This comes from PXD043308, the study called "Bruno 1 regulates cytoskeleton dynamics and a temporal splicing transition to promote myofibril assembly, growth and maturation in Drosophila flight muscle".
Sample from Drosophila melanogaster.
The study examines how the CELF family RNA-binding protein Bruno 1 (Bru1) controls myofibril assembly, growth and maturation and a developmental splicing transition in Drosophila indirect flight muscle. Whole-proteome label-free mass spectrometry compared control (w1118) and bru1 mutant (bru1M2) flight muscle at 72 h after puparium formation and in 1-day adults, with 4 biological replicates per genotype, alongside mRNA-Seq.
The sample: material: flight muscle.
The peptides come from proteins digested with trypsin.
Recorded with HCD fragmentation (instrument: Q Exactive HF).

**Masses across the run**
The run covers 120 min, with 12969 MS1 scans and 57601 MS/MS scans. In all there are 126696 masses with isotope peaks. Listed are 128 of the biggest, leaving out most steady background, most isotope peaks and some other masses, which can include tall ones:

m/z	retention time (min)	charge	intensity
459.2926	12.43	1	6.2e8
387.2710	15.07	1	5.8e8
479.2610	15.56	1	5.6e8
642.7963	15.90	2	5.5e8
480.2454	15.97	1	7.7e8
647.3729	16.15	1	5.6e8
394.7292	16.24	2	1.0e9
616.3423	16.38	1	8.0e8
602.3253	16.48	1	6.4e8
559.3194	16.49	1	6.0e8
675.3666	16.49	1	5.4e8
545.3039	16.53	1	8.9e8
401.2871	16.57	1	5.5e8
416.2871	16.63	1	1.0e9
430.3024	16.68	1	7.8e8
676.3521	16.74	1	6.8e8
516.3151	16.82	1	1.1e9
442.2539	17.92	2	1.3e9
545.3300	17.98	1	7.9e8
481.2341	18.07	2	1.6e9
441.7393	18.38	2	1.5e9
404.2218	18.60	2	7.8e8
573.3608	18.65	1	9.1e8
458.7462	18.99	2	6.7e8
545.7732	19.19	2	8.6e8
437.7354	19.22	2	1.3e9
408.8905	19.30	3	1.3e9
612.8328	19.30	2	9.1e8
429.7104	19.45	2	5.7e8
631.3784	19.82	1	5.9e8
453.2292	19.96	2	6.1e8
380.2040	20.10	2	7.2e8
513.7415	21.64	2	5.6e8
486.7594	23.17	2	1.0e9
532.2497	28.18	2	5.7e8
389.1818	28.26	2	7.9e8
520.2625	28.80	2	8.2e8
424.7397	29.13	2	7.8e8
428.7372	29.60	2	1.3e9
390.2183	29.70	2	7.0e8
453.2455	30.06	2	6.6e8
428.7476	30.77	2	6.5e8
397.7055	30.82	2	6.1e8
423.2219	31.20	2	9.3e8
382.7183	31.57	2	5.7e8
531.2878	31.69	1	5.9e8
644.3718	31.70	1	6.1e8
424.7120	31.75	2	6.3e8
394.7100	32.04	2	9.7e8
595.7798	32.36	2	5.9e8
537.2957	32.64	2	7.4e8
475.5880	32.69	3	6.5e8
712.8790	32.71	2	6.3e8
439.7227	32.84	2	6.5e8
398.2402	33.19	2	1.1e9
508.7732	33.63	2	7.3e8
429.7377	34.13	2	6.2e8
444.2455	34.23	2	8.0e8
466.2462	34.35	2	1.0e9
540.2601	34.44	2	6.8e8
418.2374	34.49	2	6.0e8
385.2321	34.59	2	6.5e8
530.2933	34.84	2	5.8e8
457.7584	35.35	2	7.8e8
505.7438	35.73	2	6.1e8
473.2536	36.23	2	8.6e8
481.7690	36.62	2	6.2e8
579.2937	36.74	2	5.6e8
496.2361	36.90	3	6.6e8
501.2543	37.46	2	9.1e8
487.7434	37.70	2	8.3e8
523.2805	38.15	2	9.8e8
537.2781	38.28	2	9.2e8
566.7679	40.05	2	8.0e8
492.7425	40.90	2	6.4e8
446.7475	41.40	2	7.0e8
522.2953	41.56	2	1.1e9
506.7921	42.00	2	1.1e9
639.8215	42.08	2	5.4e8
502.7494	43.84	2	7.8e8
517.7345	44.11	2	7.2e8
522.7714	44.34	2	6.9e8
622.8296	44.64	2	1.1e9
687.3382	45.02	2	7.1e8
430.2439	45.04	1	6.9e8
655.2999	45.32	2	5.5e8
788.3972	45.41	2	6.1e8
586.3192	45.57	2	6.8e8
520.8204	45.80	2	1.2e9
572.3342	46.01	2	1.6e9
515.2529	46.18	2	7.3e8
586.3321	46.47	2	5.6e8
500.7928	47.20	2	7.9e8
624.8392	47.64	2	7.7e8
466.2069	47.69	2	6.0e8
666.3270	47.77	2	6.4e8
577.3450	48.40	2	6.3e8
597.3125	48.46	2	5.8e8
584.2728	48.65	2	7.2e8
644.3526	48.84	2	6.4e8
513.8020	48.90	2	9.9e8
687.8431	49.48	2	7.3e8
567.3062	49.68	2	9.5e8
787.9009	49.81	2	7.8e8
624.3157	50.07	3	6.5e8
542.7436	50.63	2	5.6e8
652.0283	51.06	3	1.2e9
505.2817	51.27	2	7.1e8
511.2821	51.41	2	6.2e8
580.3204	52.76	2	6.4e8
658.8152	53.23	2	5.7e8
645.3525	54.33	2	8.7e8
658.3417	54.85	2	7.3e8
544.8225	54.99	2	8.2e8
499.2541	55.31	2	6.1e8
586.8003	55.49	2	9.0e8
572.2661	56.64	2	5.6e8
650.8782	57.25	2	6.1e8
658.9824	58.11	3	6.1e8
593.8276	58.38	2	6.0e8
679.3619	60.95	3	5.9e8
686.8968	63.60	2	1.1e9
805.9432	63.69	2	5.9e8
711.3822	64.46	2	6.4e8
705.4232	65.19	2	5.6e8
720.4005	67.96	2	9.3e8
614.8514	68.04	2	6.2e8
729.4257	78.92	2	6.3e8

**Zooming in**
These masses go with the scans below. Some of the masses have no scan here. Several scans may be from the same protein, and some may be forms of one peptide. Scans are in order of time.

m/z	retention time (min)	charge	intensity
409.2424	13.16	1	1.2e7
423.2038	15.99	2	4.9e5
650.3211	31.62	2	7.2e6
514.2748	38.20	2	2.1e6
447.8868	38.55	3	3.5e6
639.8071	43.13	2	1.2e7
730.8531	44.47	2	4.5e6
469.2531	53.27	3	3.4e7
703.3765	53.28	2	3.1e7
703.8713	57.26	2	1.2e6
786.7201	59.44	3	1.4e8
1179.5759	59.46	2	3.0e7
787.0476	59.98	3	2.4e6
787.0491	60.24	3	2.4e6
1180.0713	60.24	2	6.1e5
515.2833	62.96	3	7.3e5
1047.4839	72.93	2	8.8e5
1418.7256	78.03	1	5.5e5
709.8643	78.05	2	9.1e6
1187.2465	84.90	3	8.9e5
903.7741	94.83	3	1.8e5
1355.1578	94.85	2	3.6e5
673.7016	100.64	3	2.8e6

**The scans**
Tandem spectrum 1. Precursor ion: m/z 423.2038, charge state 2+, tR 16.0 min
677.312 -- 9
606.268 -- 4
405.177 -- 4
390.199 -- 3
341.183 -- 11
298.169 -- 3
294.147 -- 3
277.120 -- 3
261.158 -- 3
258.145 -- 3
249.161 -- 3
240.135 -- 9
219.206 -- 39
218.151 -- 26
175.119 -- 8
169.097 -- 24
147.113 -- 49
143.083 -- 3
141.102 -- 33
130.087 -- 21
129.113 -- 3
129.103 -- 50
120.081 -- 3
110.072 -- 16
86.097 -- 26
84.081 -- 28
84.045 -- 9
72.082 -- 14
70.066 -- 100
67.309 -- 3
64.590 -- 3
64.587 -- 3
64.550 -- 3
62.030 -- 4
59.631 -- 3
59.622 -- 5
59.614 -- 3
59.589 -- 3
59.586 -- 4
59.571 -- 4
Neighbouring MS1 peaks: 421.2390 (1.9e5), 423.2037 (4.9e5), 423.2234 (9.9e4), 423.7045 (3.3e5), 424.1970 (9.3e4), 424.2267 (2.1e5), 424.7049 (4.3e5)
Fragment ions: y1 at 147.113, y2 at 218.151, y4 at 390.199, y6 at 606.268, y7 at 677.312, b2 at 169.097, b3 at 240.135, y1-H2O at 129.103, y1-NH3 at 130.087, a2 at 141.102, internal AA at 143.083, imm P at 70.066, imm E-H2O at 84.045, imm K-NH3 at 84.081
Sequence: PAASEGDAK (prob. 0.98)

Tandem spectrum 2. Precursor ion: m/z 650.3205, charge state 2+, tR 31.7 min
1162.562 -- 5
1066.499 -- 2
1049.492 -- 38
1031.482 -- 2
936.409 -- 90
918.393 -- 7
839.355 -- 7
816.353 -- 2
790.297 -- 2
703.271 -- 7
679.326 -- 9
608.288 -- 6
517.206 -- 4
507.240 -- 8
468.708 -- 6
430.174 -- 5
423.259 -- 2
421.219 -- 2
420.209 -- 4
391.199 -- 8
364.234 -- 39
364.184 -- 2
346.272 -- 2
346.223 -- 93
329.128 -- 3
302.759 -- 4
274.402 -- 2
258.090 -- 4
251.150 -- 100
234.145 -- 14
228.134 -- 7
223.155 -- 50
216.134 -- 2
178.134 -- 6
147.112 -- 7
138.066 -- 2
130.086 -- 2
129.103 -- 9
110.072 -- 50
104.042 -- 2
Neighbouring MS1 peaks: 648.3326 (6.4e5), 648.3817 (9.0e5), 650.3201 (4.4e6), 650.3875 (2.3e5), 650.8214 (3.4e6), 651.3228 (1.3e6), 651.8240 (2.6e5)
Fragment ions: y1 at 147.112, y2 at 234.145, y4 at 420.209, y5 at 507.240, y6 at 608.288, y7 at 679.326, y8 at 839.355, y9 at 936.409, y9^2 at 468.708, y10 at 1049.492, b2 at 251.150, b3 at 364.234, b10 at 1066.499, y1-H2O at 129.103, y1-NH3 at 130.086, y2-H2O at 216.134, y9-H2O at 918.393, y10-H2O at 1031.482, b3-H2O at 346.223, a2 at 223.155, internal PC[Carbamidomethyl] at 258.090, internal PC[Carbamidomethyl]A at 329.128, internal PC[Carbamidomethyl]AT at 430.174, internal PC[Carbamidomethyl]ATS at 517.206, imm H at 110.072
Sequence: HLIPC[Carbamidomethyl]ATSGESK (prob. 0.99)

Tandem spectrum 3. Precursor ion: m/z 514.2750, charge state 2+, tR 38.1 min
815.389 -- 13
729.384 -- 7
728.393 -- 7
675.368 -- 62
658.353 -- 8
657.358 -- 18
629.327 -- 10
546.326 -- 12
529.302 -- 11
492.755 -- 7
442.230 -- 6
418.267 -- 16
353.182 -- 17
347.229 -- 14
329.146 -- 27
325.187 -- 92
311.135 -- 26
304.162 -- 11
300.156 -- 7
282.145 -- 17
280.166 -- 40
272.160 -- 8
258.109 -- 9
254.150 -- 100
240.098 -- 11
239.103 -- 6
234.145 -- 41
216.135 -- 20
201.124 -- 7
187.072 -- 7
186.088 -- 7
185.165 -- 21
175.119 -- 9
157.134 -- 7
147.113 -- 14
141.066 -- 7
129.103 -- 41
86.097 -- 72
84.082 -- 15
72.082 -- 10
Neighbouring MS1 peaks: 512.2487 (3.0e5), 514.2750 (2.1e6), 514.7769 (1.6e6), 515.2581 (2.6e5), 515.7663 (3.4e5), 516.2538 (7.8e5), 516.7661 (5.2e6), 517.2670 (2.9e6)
Fragment ions: y1 at 147.113, y2 at 234.145, y3 at 347.229, y4 at 418.267, y5 at 546.326, y6 at 675.368, b3 at 282.145, b4 at 353.182, y1-H2O at 129.103, y2-H2O at 216.135, y5-NH3 at 529.302, y6-H2O at 657.358, y7-H2O at 728.393, y7-NH3 at 729.384, a2 at 141.066, a3 at 254.150, a4 at 325.187, internal IS at 201.124, internal EQ-H2O at 240.098, internal EQ at 258.109, internal AIS at 272.160, internal AEQ-H2O at 311.135, internal AEQ at 329.146, internal LAEQ at 442.230, imm K-NH3 at 84.082, imm L/I at 86.097
Sequence: AD[Dehydrated]LAEQAISK (prob. 0.55); or ADLAE[Dehydrated]QAISK (prob. 0.10)
These differ only in where the modification sits.

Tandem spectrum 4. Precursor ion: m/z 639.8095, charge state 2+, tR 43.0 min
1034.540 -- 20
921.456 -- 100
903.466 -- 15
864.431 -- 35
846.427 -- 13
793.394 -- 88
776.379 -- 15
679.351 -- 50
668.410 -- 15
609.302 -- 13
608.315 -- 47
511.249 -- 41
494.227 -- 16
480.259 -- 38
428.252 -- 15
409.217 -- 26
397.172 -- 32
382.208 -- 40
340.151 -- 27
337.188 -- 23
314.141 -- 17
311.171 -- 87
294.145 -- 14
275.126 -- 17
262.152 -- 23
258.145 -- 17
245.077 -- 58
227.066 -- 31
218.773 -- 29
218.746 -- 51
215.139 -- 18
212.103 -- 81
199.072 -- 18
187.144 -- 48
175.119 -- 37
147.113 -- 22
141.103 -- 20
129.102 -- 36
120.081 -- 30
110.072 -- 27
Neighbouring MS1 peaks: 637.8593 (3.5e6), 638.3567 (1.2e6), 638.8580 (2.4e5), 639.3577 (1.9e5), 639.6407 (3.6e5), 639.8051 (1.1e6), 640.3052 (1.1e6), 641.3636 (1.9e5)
Fragment ions: y1 at 175.119, y2 at 262.152, y3 at 409.217, y4 at 480.259, y5 at 608.315, y6 at 679.351, y7 at 793.394, y8 at 864.431, y9 at 921.456, y10 at 1034.540, b2 at 245.077, y7-NH3 at 776.379, y8-H2O at 846.427, b2-H2O at 227.066, b3-H2O at 340.151, b4-H2O at 397.172, imm F at 120.081
Sequence: EDLGANAQAFSR (prob. 0.99)

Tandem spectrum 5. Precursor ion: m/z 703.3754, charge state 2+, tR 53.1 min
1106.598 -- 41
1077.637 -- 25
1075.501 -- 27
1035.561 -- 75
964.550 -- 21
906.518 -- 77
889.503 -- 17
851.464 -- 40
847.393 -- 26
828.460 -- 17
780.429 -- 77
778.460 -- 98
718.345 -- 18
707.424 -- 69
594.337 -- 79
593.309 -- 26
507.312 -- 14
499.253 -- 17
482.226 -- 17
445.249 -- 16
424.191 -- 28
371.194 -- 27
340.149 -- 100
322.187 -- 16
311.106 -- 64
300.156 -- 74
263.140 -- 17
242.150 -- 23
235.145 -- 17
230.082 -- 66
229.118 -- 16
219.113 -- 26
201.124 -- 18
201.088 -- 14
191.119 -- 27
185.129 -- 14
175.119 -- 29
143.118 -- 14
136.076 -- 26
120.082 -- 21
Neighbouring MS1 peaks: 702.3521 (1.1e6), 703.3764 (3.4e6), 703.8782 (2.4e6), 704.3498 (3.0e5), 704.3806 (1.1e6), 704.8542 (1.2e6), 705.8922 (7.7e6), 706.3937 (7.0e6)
Fragment ions: y1 at 175.119, y2 at 322.187, y4 at 594.337, y5 at 707.424, y6 at 778.460, y7 at 906.518, y8 at 1035.561, y9 at 1106.598, b3 at 300.156, b4 at 371.194, y7-NH3^2 at 445.249, b5-H2O at 482.226, internal LA at 185.129, internal AE at 201.088, internal IS at 201.124, internal DL at 229.118, imm F at 120.082
Sequence: ADLAEQAISK[Carbamidomethyl]FR (prob. 0.75)

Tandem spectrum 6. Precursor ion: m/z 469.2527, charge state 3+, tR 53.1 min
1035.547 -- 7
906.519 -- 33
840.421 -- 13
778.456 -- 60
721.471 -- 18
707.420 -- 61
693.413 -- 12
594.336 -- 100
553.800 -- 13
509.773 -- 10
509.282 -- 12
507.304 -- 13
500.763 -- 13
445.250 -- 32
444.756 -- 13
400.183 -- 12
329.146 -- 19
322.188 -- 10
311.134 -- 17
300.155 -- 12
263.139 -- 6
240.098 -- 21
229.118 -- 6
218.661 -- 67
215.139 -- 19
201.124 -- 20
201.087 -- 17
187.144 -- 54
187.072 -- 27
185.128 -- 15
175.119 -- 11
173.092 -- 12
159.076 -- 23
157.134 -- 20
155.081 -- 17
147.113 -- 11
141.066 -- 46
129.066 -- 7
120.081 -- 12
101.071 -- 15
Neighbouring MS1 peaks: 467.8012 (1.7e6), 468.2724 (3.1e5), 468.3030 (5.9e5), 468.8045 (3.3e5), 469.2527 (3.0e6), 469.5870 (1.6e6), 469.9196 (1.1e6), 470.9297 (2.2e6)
Fragment ions: y1 at 175.119, y2 at 322.188, y3 at 507.304, y4 at 594.336, y5 at 707.420, y6 at 778.456, y7 at 906.519, y9^2 at 553.800, b2 at 187.072, b3 at 300.155, y7-H2O^2 at 444.756, y7-NH3^2 at 445.250, y8-H2O^2 at 509.282, y8-NH3^2 at 509.773, a2 at 159.076, internal LA-CO at 157.134, internal AE-CO at 173.092, internal LA at 185.128, internal AE at 201.087, internal IS at 201.124, internal DL at 229.118, internal AEQ-H2O at 311.134, internal AEQ at 329.146, internal AEQA at 400.183, imm Q at 101.071, imm F at 120.081
Sequence: ADLAEQAISK[Carbamidomethyl]FR (prob. 0.90)

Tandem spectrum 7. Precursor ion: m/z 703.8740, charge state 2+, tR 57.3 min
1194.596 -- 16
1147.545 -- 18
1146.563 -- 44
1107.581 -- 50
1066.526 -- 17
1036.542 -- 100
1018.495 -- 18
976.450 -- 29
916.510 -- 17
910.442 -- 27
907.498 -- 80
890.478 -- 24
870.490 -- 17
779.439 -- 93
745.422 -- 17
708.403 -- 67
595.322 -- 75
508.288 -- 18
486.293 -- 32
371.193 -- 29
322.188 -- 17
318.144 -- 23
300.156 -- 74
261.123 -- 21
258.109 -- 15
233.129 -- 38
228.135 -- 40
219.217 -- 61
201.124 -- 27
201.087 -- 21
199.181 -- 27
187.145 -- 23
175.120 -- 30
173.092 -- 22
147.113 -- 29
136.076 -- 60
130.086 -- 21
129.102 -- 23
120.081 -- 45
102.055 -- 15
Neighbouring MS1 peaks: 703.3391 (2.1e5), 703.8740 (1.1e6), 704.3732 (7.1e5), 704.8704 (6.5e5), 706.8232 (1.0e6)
Compared with scan 6, the neutral mass is about 1.00 Da heavier. The peaks in common include that scan's b3, y1 and y2. Moved by the same mass: scan 6's y3 to 508.288, y4 to 595.322, y5 to 708.403, y6 to 779.439, y7 to 907.498.
Fragment ions: y1 at 175.120, y2 at 322.188, y3 at 508.288, y4 at 595.322, y5 at 708.403, y6 at 779.439, y7 at 907.498, y8 at 1036.542, y9 at 1107.581, b3 at 300.156, b4 at 371.193, y7-NH3 at 890.478, internal AE-CO at 173.092, internal AE at 201.087, internal IS at 201.124, internal EQ at 258.109, imm E at 102.055, imm F at 120.081
Sequence: ADLAEQAISK[Carboxymethyl]FR (prob. 0.75)

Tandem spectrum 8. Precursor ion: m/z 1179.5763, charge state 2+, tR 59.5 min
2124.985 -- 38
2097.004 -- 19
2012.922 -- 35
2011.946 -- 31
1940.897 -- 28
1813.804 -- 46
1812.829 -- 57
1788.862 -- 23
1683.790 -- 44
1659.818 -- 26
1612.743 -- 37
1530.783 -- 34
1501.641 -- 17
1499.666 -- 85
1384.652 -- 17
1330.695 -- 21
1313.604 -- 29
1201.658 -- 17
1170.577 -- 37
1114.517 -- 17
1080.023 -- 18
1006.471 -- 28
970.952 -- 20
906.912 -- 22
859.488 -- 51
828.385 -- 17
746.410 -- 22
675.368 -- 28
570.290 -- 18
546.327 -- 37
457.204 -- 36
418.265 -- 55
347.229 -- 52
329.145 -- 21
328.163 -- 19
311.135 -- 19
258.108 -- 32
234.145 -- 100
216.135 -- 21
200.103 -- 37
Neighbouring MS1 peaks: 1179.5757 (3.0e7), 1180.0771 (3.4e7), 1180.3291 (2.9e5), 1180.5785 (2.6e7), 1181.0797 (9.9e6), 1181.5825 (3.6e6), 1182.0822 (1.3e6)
Fragment ions: y2 at 234.145, y3 at 347.229, y4 at 418.265, y5 at 546.327, y6 at 675.368, y7 at 746.410, y8 at 859.488, y11 at 1201.658, y12 at 1330.695, y14 at 1530.783, y15 at 1659.818, y16 at 1788.862, y19^2 at 1080.023, b2 at 200.103, b3 at 328.163, b4 at 457.204, b5 at 570.290, b7 at 828.385, b11 at 1313.604, b12 at 1384.652, b13 at 1499.666, b14 at 1612.743, b15 at 1683.790, b16 at 1812.829, b16^2 at 906.912, b17 at 1940.897, b17^2 at 970.952, b18 at 2011.946, b18^2 at 1006.471, b19 at 2124.985, y2-H2O at 216.135, b3-NH3 at 311.135, a19 at 2097.004, p-H2O^2 at 1170.577, internal QE at 258.108, internal AEQ at 329.145
Sequence: AQQELEEAEERADLAEQAISK (prob. 0.99)

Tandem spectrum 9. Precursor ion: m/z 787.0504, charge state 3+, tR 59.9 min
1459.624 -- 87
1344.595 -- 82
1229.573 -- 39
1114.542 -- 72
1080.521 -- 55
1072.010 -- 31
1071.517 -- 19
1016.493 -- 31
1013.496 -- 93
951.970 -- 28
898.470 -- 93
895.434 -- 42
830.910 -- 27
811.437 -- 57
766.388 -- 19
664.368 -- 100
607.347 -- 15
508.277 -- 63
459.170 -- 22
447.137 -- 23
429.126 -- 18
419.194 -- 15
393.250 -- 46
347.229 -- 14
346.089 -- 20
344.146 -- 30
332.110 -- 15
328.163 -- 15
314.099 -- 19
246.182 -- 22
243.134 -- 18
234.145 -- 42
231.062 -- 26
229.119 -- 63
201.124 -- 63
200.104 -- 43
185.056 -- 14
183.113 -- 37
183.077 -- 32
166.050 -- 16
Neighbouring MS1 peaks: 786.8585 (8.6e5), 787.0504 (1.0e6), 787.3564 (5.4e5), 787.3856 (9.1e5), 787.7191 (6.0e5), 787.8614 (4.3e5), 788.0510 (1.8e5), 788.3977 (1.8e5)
Against scan 8, the neutral mass is about 0.99 Da heavier. Recurring here: scan 8's b2, b3, y2 and y3. Shifted by that mass, divided by the ion's charge: that scan's y19^2 to 1080.521.
Fragment ions: y2 at 234.145, y3 at 347.229, y14^2 at 766.388, y15^2 at 830.910, y16^2 at 895.434, y17^2 at 951.970, y18^2 at 1016.493, y19^2 at 1080.521, b2 at 200.104, b3 at 328.163, y4-NH3^2 at 201.124, y19-H2O^2 at 1071.517, y19-NH3^2 at 1072.010, b2-NH3 at 183.077, internal EEAE at 459.170
Sequence: AQQELEEAEERADLAEQ[Deamidated]AISK (prob. 0.75)

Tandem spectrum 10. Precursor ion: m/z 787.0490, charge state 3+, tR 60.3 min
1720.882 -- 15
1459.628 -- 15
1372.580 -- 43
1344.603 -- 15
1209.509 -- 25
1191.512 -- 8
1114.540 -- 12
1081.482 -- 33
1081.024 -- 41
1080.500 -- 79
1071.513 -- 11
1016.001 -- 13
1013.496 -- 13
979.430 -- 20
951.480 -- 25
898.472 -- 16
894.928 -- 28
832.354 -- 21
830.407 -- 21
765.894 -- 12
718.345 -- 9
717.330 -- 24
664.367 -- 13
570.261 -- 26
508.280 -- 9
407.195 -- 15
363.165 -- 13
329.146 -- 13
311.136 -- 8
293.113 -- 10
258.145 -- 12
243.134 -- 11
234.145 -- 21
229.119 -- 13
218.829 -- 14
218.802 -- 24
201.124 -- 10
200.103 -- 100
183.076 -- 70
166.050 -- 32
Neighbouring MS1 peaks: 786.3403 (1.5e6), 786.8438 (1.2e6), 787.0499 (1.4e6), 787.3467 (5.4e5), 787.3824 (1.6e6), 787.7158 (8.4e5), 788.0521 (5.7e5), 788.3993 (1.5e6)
Relative to scan 8, the neutral mass is about 0.99 Da heavier. The peaks in common include scan 8's b2 and y2. Shifted by that mass: that scan's b3 to 329.146.
Fragment ions: y2 at 234.145, y14^2 at 765.894, y15^2 at 830.407, y16^2 at 894.928, y17^2 at 951.480, y18^2 at 1016.001, b2 at 200.103, b3 at 329.146, y4-NH3^2 at 201.124, y19-H2O^2 at 1071.513, b2-NH3 at 183.076, b3-H2O at 311.136, internal DL at 229.119, internal EL at 243.134
Sequence: AQQ[Deamidated]ELEEAEERADLAEQAISK (prob. 0.85)

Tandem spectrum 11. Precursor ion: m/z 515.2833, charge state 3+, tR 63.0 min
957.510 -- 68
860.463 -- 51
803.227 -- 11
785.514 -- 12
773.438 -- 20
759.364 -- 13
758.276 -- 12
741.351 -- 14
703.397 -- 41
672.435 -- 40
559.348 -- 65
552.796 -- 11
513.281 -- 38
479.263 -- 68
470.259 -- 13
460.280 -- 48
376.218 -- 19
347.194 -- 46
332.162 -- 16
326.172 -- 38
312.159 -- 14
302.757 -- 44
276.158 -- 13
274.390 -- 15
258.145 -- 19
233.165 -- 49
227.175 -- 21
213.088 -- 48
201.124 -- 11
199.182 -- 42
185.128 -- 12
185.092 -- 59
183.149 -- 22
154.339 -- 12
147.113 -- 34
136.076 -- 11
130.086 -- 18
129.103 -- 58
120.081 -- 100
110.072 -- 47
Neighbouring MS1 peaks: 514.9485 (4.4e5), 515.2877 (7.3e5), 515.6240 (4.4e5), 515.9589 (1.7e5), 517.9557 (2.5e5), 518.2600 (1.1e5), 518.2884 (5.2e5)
Fragment ions: -
Sequence: unidentified

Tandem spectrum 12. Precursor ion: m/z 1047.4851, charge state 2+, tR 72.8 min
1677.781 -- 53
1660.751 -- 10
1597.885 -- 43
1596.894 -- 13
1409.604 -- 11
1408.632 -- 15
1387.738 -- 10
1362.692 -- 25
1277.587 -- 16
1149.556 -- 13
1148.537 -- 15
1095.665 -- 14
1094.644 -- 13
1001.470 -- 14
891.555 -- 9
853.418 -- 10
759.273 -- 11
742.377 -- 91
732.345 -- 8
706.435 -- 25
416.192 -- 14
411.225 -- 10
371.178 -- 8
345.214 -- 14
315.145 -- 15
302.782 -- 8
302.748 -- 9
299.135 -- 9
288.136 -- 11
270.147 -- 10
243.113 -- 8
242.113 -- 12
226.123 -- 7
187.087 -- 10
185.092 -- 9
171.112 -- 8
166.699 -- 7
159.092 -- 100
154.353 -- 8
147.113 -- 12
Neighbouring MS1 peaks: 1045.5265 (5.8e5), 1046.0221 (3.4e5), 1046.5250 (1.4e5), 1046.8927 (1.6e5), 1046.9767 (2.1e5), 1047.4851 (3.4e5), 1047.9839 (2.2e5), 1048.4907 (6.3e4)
Fragment ions: y1 at 147.113, y3 at 411.225, y6 at 742.377, y8 at 1001.470, y9 at 1148.537, y10 at 1277.587, y11 at 1408.632, y14 at 1677.781, b3 at 315.145, b4 at 416.192, y7-NH3 at 853.418, y14-NH3 at 1660.751, internal PS at 185.092, internal PTA at 270.147, internal WT at 288.136, imm W at 159.092
Sequence: GAWTPTAMEFMQPSFYTK at M+1 (prob. 0.99)

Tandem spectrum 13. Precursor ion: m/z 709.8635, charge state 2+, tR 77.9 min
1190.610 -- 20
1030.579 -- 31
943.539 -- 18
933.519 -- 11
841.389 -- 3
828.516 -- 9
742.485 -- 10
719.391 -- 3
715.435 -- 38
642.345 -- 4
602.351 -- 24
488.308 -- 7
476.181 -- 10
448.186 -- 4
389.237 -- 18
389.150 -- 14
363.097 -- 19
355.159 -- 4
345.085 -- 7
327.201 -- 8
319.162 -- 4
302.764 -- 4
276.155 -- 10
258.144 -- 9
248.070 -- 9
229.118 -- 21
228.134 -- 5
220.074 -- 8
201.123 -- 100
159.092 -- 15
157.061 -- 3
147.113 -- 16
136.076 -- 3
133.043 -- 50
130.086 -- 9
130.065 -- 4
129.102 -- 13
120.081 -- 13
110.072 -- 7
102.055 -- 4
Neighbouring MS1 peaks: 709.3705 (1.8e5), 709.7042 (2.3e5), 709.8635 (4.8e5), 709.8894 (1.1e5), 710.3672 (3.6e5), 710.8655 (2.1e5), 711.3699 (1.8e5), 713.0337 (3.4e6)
Fragment ions: y1 at 147.113, y2 at 276.155, y3 at 389.237, y4 at 488.308, y5 at 602.351, y6 at 715.435, y7 at 828.516, y8 at 943.539, y9 at 1030.579, y10 at 1190.610, b2 at 229.118, b3 at 389.150, b4 at 476.181, y1-H2O at 129.102, y1-NH3 at 130.086, y2-H2O at 258.144, a2 at 201.123, a4 at 448.186, internal C[Carbamidomethyl]S-CO at 220.074, internal LN at 228.134, internal C[Carbamidomethyl]S at 248.070, internal LNV at 327.201, internal C[Carbamidomethyl]SD-H2O at 345.085, internal C[Carbamidomethyl]SD at 363.097, imm E at 102.055, imm C(cam) at 133.043
Sequence: DIC[Carbamidomethyl]SDILNVLEK (prob. 0.99)

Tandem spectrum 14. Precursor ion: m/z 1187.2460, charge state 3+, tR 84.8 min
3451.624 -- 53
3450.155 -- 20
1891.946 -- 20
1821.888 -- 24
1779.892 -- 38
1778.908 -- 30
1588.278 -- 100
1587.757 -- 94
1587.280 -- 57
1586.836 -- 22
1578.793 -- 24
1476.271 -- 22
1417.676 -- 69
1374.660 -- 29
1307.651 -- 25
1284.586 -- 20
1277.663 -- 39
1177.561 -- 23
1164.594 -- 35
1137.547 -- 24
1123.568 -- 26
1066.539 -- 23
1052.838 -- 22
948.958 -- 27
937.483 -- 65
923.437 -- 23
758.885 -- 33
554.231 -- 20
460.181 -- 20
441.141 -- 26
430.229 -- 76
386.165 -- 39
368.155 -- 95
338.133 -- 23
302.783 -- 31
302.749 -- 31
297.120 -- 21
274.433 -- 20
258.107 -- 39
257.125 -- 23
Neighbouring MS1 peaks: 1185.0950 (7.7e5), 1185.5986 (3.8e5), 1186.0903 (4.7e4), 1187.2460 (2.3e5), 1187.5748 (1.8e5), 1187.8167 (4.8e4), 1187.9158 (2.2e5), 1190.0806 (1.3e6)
Fragment ions: y4 at 430.229, y8 at 937.483, y10 at 1164.594, y11 at 1277.663, y18^2 at 1066.539, y24^2 at 1417.676, y27^2 at 1587.280, b2 at 258.107, b3 at 386.165, y22-H2O^2 at 1307.651, y27-NH3^2 at 1578.793, b3-H2O at 368.155
Sequence: EQQPELSDEDQQLQEELELLVQHLQEPDAK at M+1 (prob. 0.60)

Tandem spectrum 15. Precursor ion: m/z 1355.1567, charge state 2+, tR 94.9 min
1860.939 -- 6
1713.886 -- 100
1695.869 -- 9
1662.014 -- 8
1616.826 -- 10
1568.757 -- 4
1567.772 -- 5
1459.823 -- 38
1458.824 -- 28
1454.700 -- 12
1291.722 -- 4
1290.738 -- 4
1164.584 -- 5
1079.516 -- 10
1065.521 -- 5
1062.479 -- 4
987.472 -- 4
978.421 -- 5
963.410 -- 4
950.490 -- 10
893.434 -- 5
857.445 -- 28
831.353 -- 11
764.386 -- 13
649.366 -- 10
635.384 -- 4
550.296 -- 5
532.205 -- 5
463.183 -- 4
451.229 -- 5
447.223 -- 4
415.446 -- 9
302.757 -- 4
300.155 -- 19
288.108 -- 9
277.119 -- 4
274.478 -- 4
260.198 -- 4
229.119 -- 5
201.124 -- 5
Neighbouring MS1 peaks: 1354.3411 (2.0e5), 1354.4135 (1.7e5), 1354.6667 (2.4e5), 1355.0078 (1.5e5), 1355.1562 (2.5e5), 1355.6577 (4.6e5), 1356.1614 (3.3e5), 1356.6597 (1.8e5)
Fragment ions: y2 at 260.198, y5 at 635.384, y7 at 950.490, y8 at 1065.521, y9 at 1164.584, y13 at 1616.826, y14 at 1713.886, y14^2 at 857.445, y15 at 1860.939, b2 at 229.119, b3 at 300.155, b4 at 447.223, y14-H2O at 1695.869, b8-H2O at 831.353, b9-H2O at 978.421, a2 at 201.124, internal FE at 277.119, internal PPQQ at 451.229, internal AFED at 463.183, internal PPQQV at 550.296, internal PPQQVV at 649.366
Sequence: DLAFEDGTFPPQQVVDEWFEVLK (prob. 0.99)

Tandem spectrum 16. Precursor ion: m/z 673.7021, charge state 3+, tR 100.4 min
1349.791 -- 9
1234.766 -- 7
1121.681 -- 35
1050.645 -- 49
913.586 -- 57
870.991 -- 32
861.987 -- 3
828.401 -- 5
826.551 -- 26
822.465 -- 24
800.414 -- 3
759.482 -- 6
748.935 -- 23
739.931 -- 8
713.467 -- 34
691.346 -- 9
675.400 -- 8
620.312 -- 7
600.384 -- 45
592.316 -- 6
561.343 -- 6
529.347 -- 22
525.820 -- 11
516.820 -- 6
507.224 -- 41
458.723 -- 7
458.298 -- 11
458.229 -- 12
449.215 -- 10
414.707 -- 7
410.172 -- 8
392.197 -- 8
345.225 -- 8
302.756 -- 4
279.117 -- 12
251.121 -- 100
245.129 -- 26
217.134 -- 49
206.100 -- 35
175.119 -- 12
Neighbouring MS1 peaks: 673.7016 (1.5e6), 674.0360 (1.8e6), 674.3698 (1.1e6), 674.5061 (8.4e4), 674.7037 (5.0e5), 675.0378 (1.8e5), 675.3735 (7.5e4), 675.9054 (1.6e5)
Fragment ions: y1 at 175.119, y3 at 345.225, y5 at 529.347, y6 at 600.384, y7 at 713.467, y8 at 826.551, y9 at 913.586, y10 at 1050.645, y10^2 at 525.820, y11 at 1121.681, y11^2 at 561.343, y12 at 1234.766, y13 at 1349.791, y13^2 at 675.400, y14^2 at 748.935, y15^2 at 822.465, y16^2 at 870.991, b2 at 279.117, y10-H2O^2 at 516.820, y14-H2O^2 at 739.931, y16-H2O^2 at 861.987, a2 at 251.121, internal FP-CO at 217.134, internal FP at 245.129, internal FPF at 392.197, internal FFD at 410.172, internal PFFD at 507.224, internal PFFDI at 620.312, internal PFFDIA at 691.346
Sequence: MFPFFDIAHSLLAALAVR (prob. 0.99)

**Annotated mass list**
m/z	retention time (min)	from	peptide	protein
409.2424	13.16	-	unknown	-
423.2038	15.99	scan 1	PAASEGDAK	Rpn1
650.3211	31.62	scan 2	HLIPC[Carbamidomethyl]ATSGESK	14-3-3epsilon
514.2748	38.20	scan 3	AD[Dehydrated]LAEQAISK (uncertain)	Mhc, if the peptide is right
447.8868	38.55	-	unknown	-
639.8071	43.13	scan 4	EDLGANAQAFSR	GH25683p (Q9VXG9)
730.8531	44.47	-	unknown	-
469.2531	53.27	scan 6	ADLAEQAISK[Carbamidomethyl]FR	Mhc
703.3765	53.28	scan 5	ADLAEQAISK[Carbamidomethyl]FR (uncertain)	Mhc, if the peptide is right
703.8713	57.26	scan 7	ADLAEQAISK[Carboxymethyl]FR (uncertain)	Mhc, if the peptide is right
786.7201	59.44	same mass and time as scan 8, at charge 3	AQQELEEAEERADLAEQAISK	Mhc
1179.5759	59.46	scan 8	AQQELEEAEERADLAEQAISK	Mhc
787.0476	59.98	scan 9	AQQELEEAEERADLAEQ[Deamidated]AISK (uncertain)	Mhc, if the peptide is right
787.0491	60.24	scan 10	AQQ[Deamidated]ELEEAEERADLAEQAISK	Mhc
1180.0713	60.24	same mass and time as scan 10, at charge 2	AQQ[Deamidated]ELEEAEERADLAEQAISK	Mhc
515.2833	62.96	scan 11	unknown	-
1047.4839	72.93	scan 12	GAWTPTAMEFMQPSFYTK at M+1	GH25683p (Q9VXG9)
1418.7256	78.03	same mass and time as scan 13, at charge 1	DIC[Carbamidomethyl]SDILNVLEK	14-3-3epsilon
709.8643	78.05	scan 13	DIC[Carbamidomethyl]SDILNVLEK	14-3-3epsilon
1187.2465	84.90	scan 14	EQQPELSDEDQQLQEELELLVQHLQEPDAK at M+1 (uncertain)	Rpn1, if the peptide is right
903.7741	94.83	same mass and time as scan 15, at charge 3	DLAFEDGTFPPQQVVDEWFEVLK	PRL-1
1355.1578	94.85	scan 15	DLAFEDGTFPPQQVVDEWFEVLK	PRL-1
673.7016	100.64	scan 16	MFPFFDIAHSLLAALAVR	GH25683p (Q9VXG9)

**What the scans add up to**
- Scans 2 and 13: 2 peptides of 14-3-3 protein epsilon (14-3-3epsilon, P92177). These scans cover residues 95-118 of its 262 residues.
- Scans 4, 12 and 16: 3 peptides of GH25683p (Dmel\CG4239, Q9VXG9). These scans cover residues 18-47 and 170-187 of its 276 residues.
- Scans 6, 8 and 10: 2 peptides of Myosin heavy chain, muscle (Mhc, P05661). These scans cover residues 1898-1920 of its 1962 residues. Scans 3, 5, 7 and 9 may belong here too.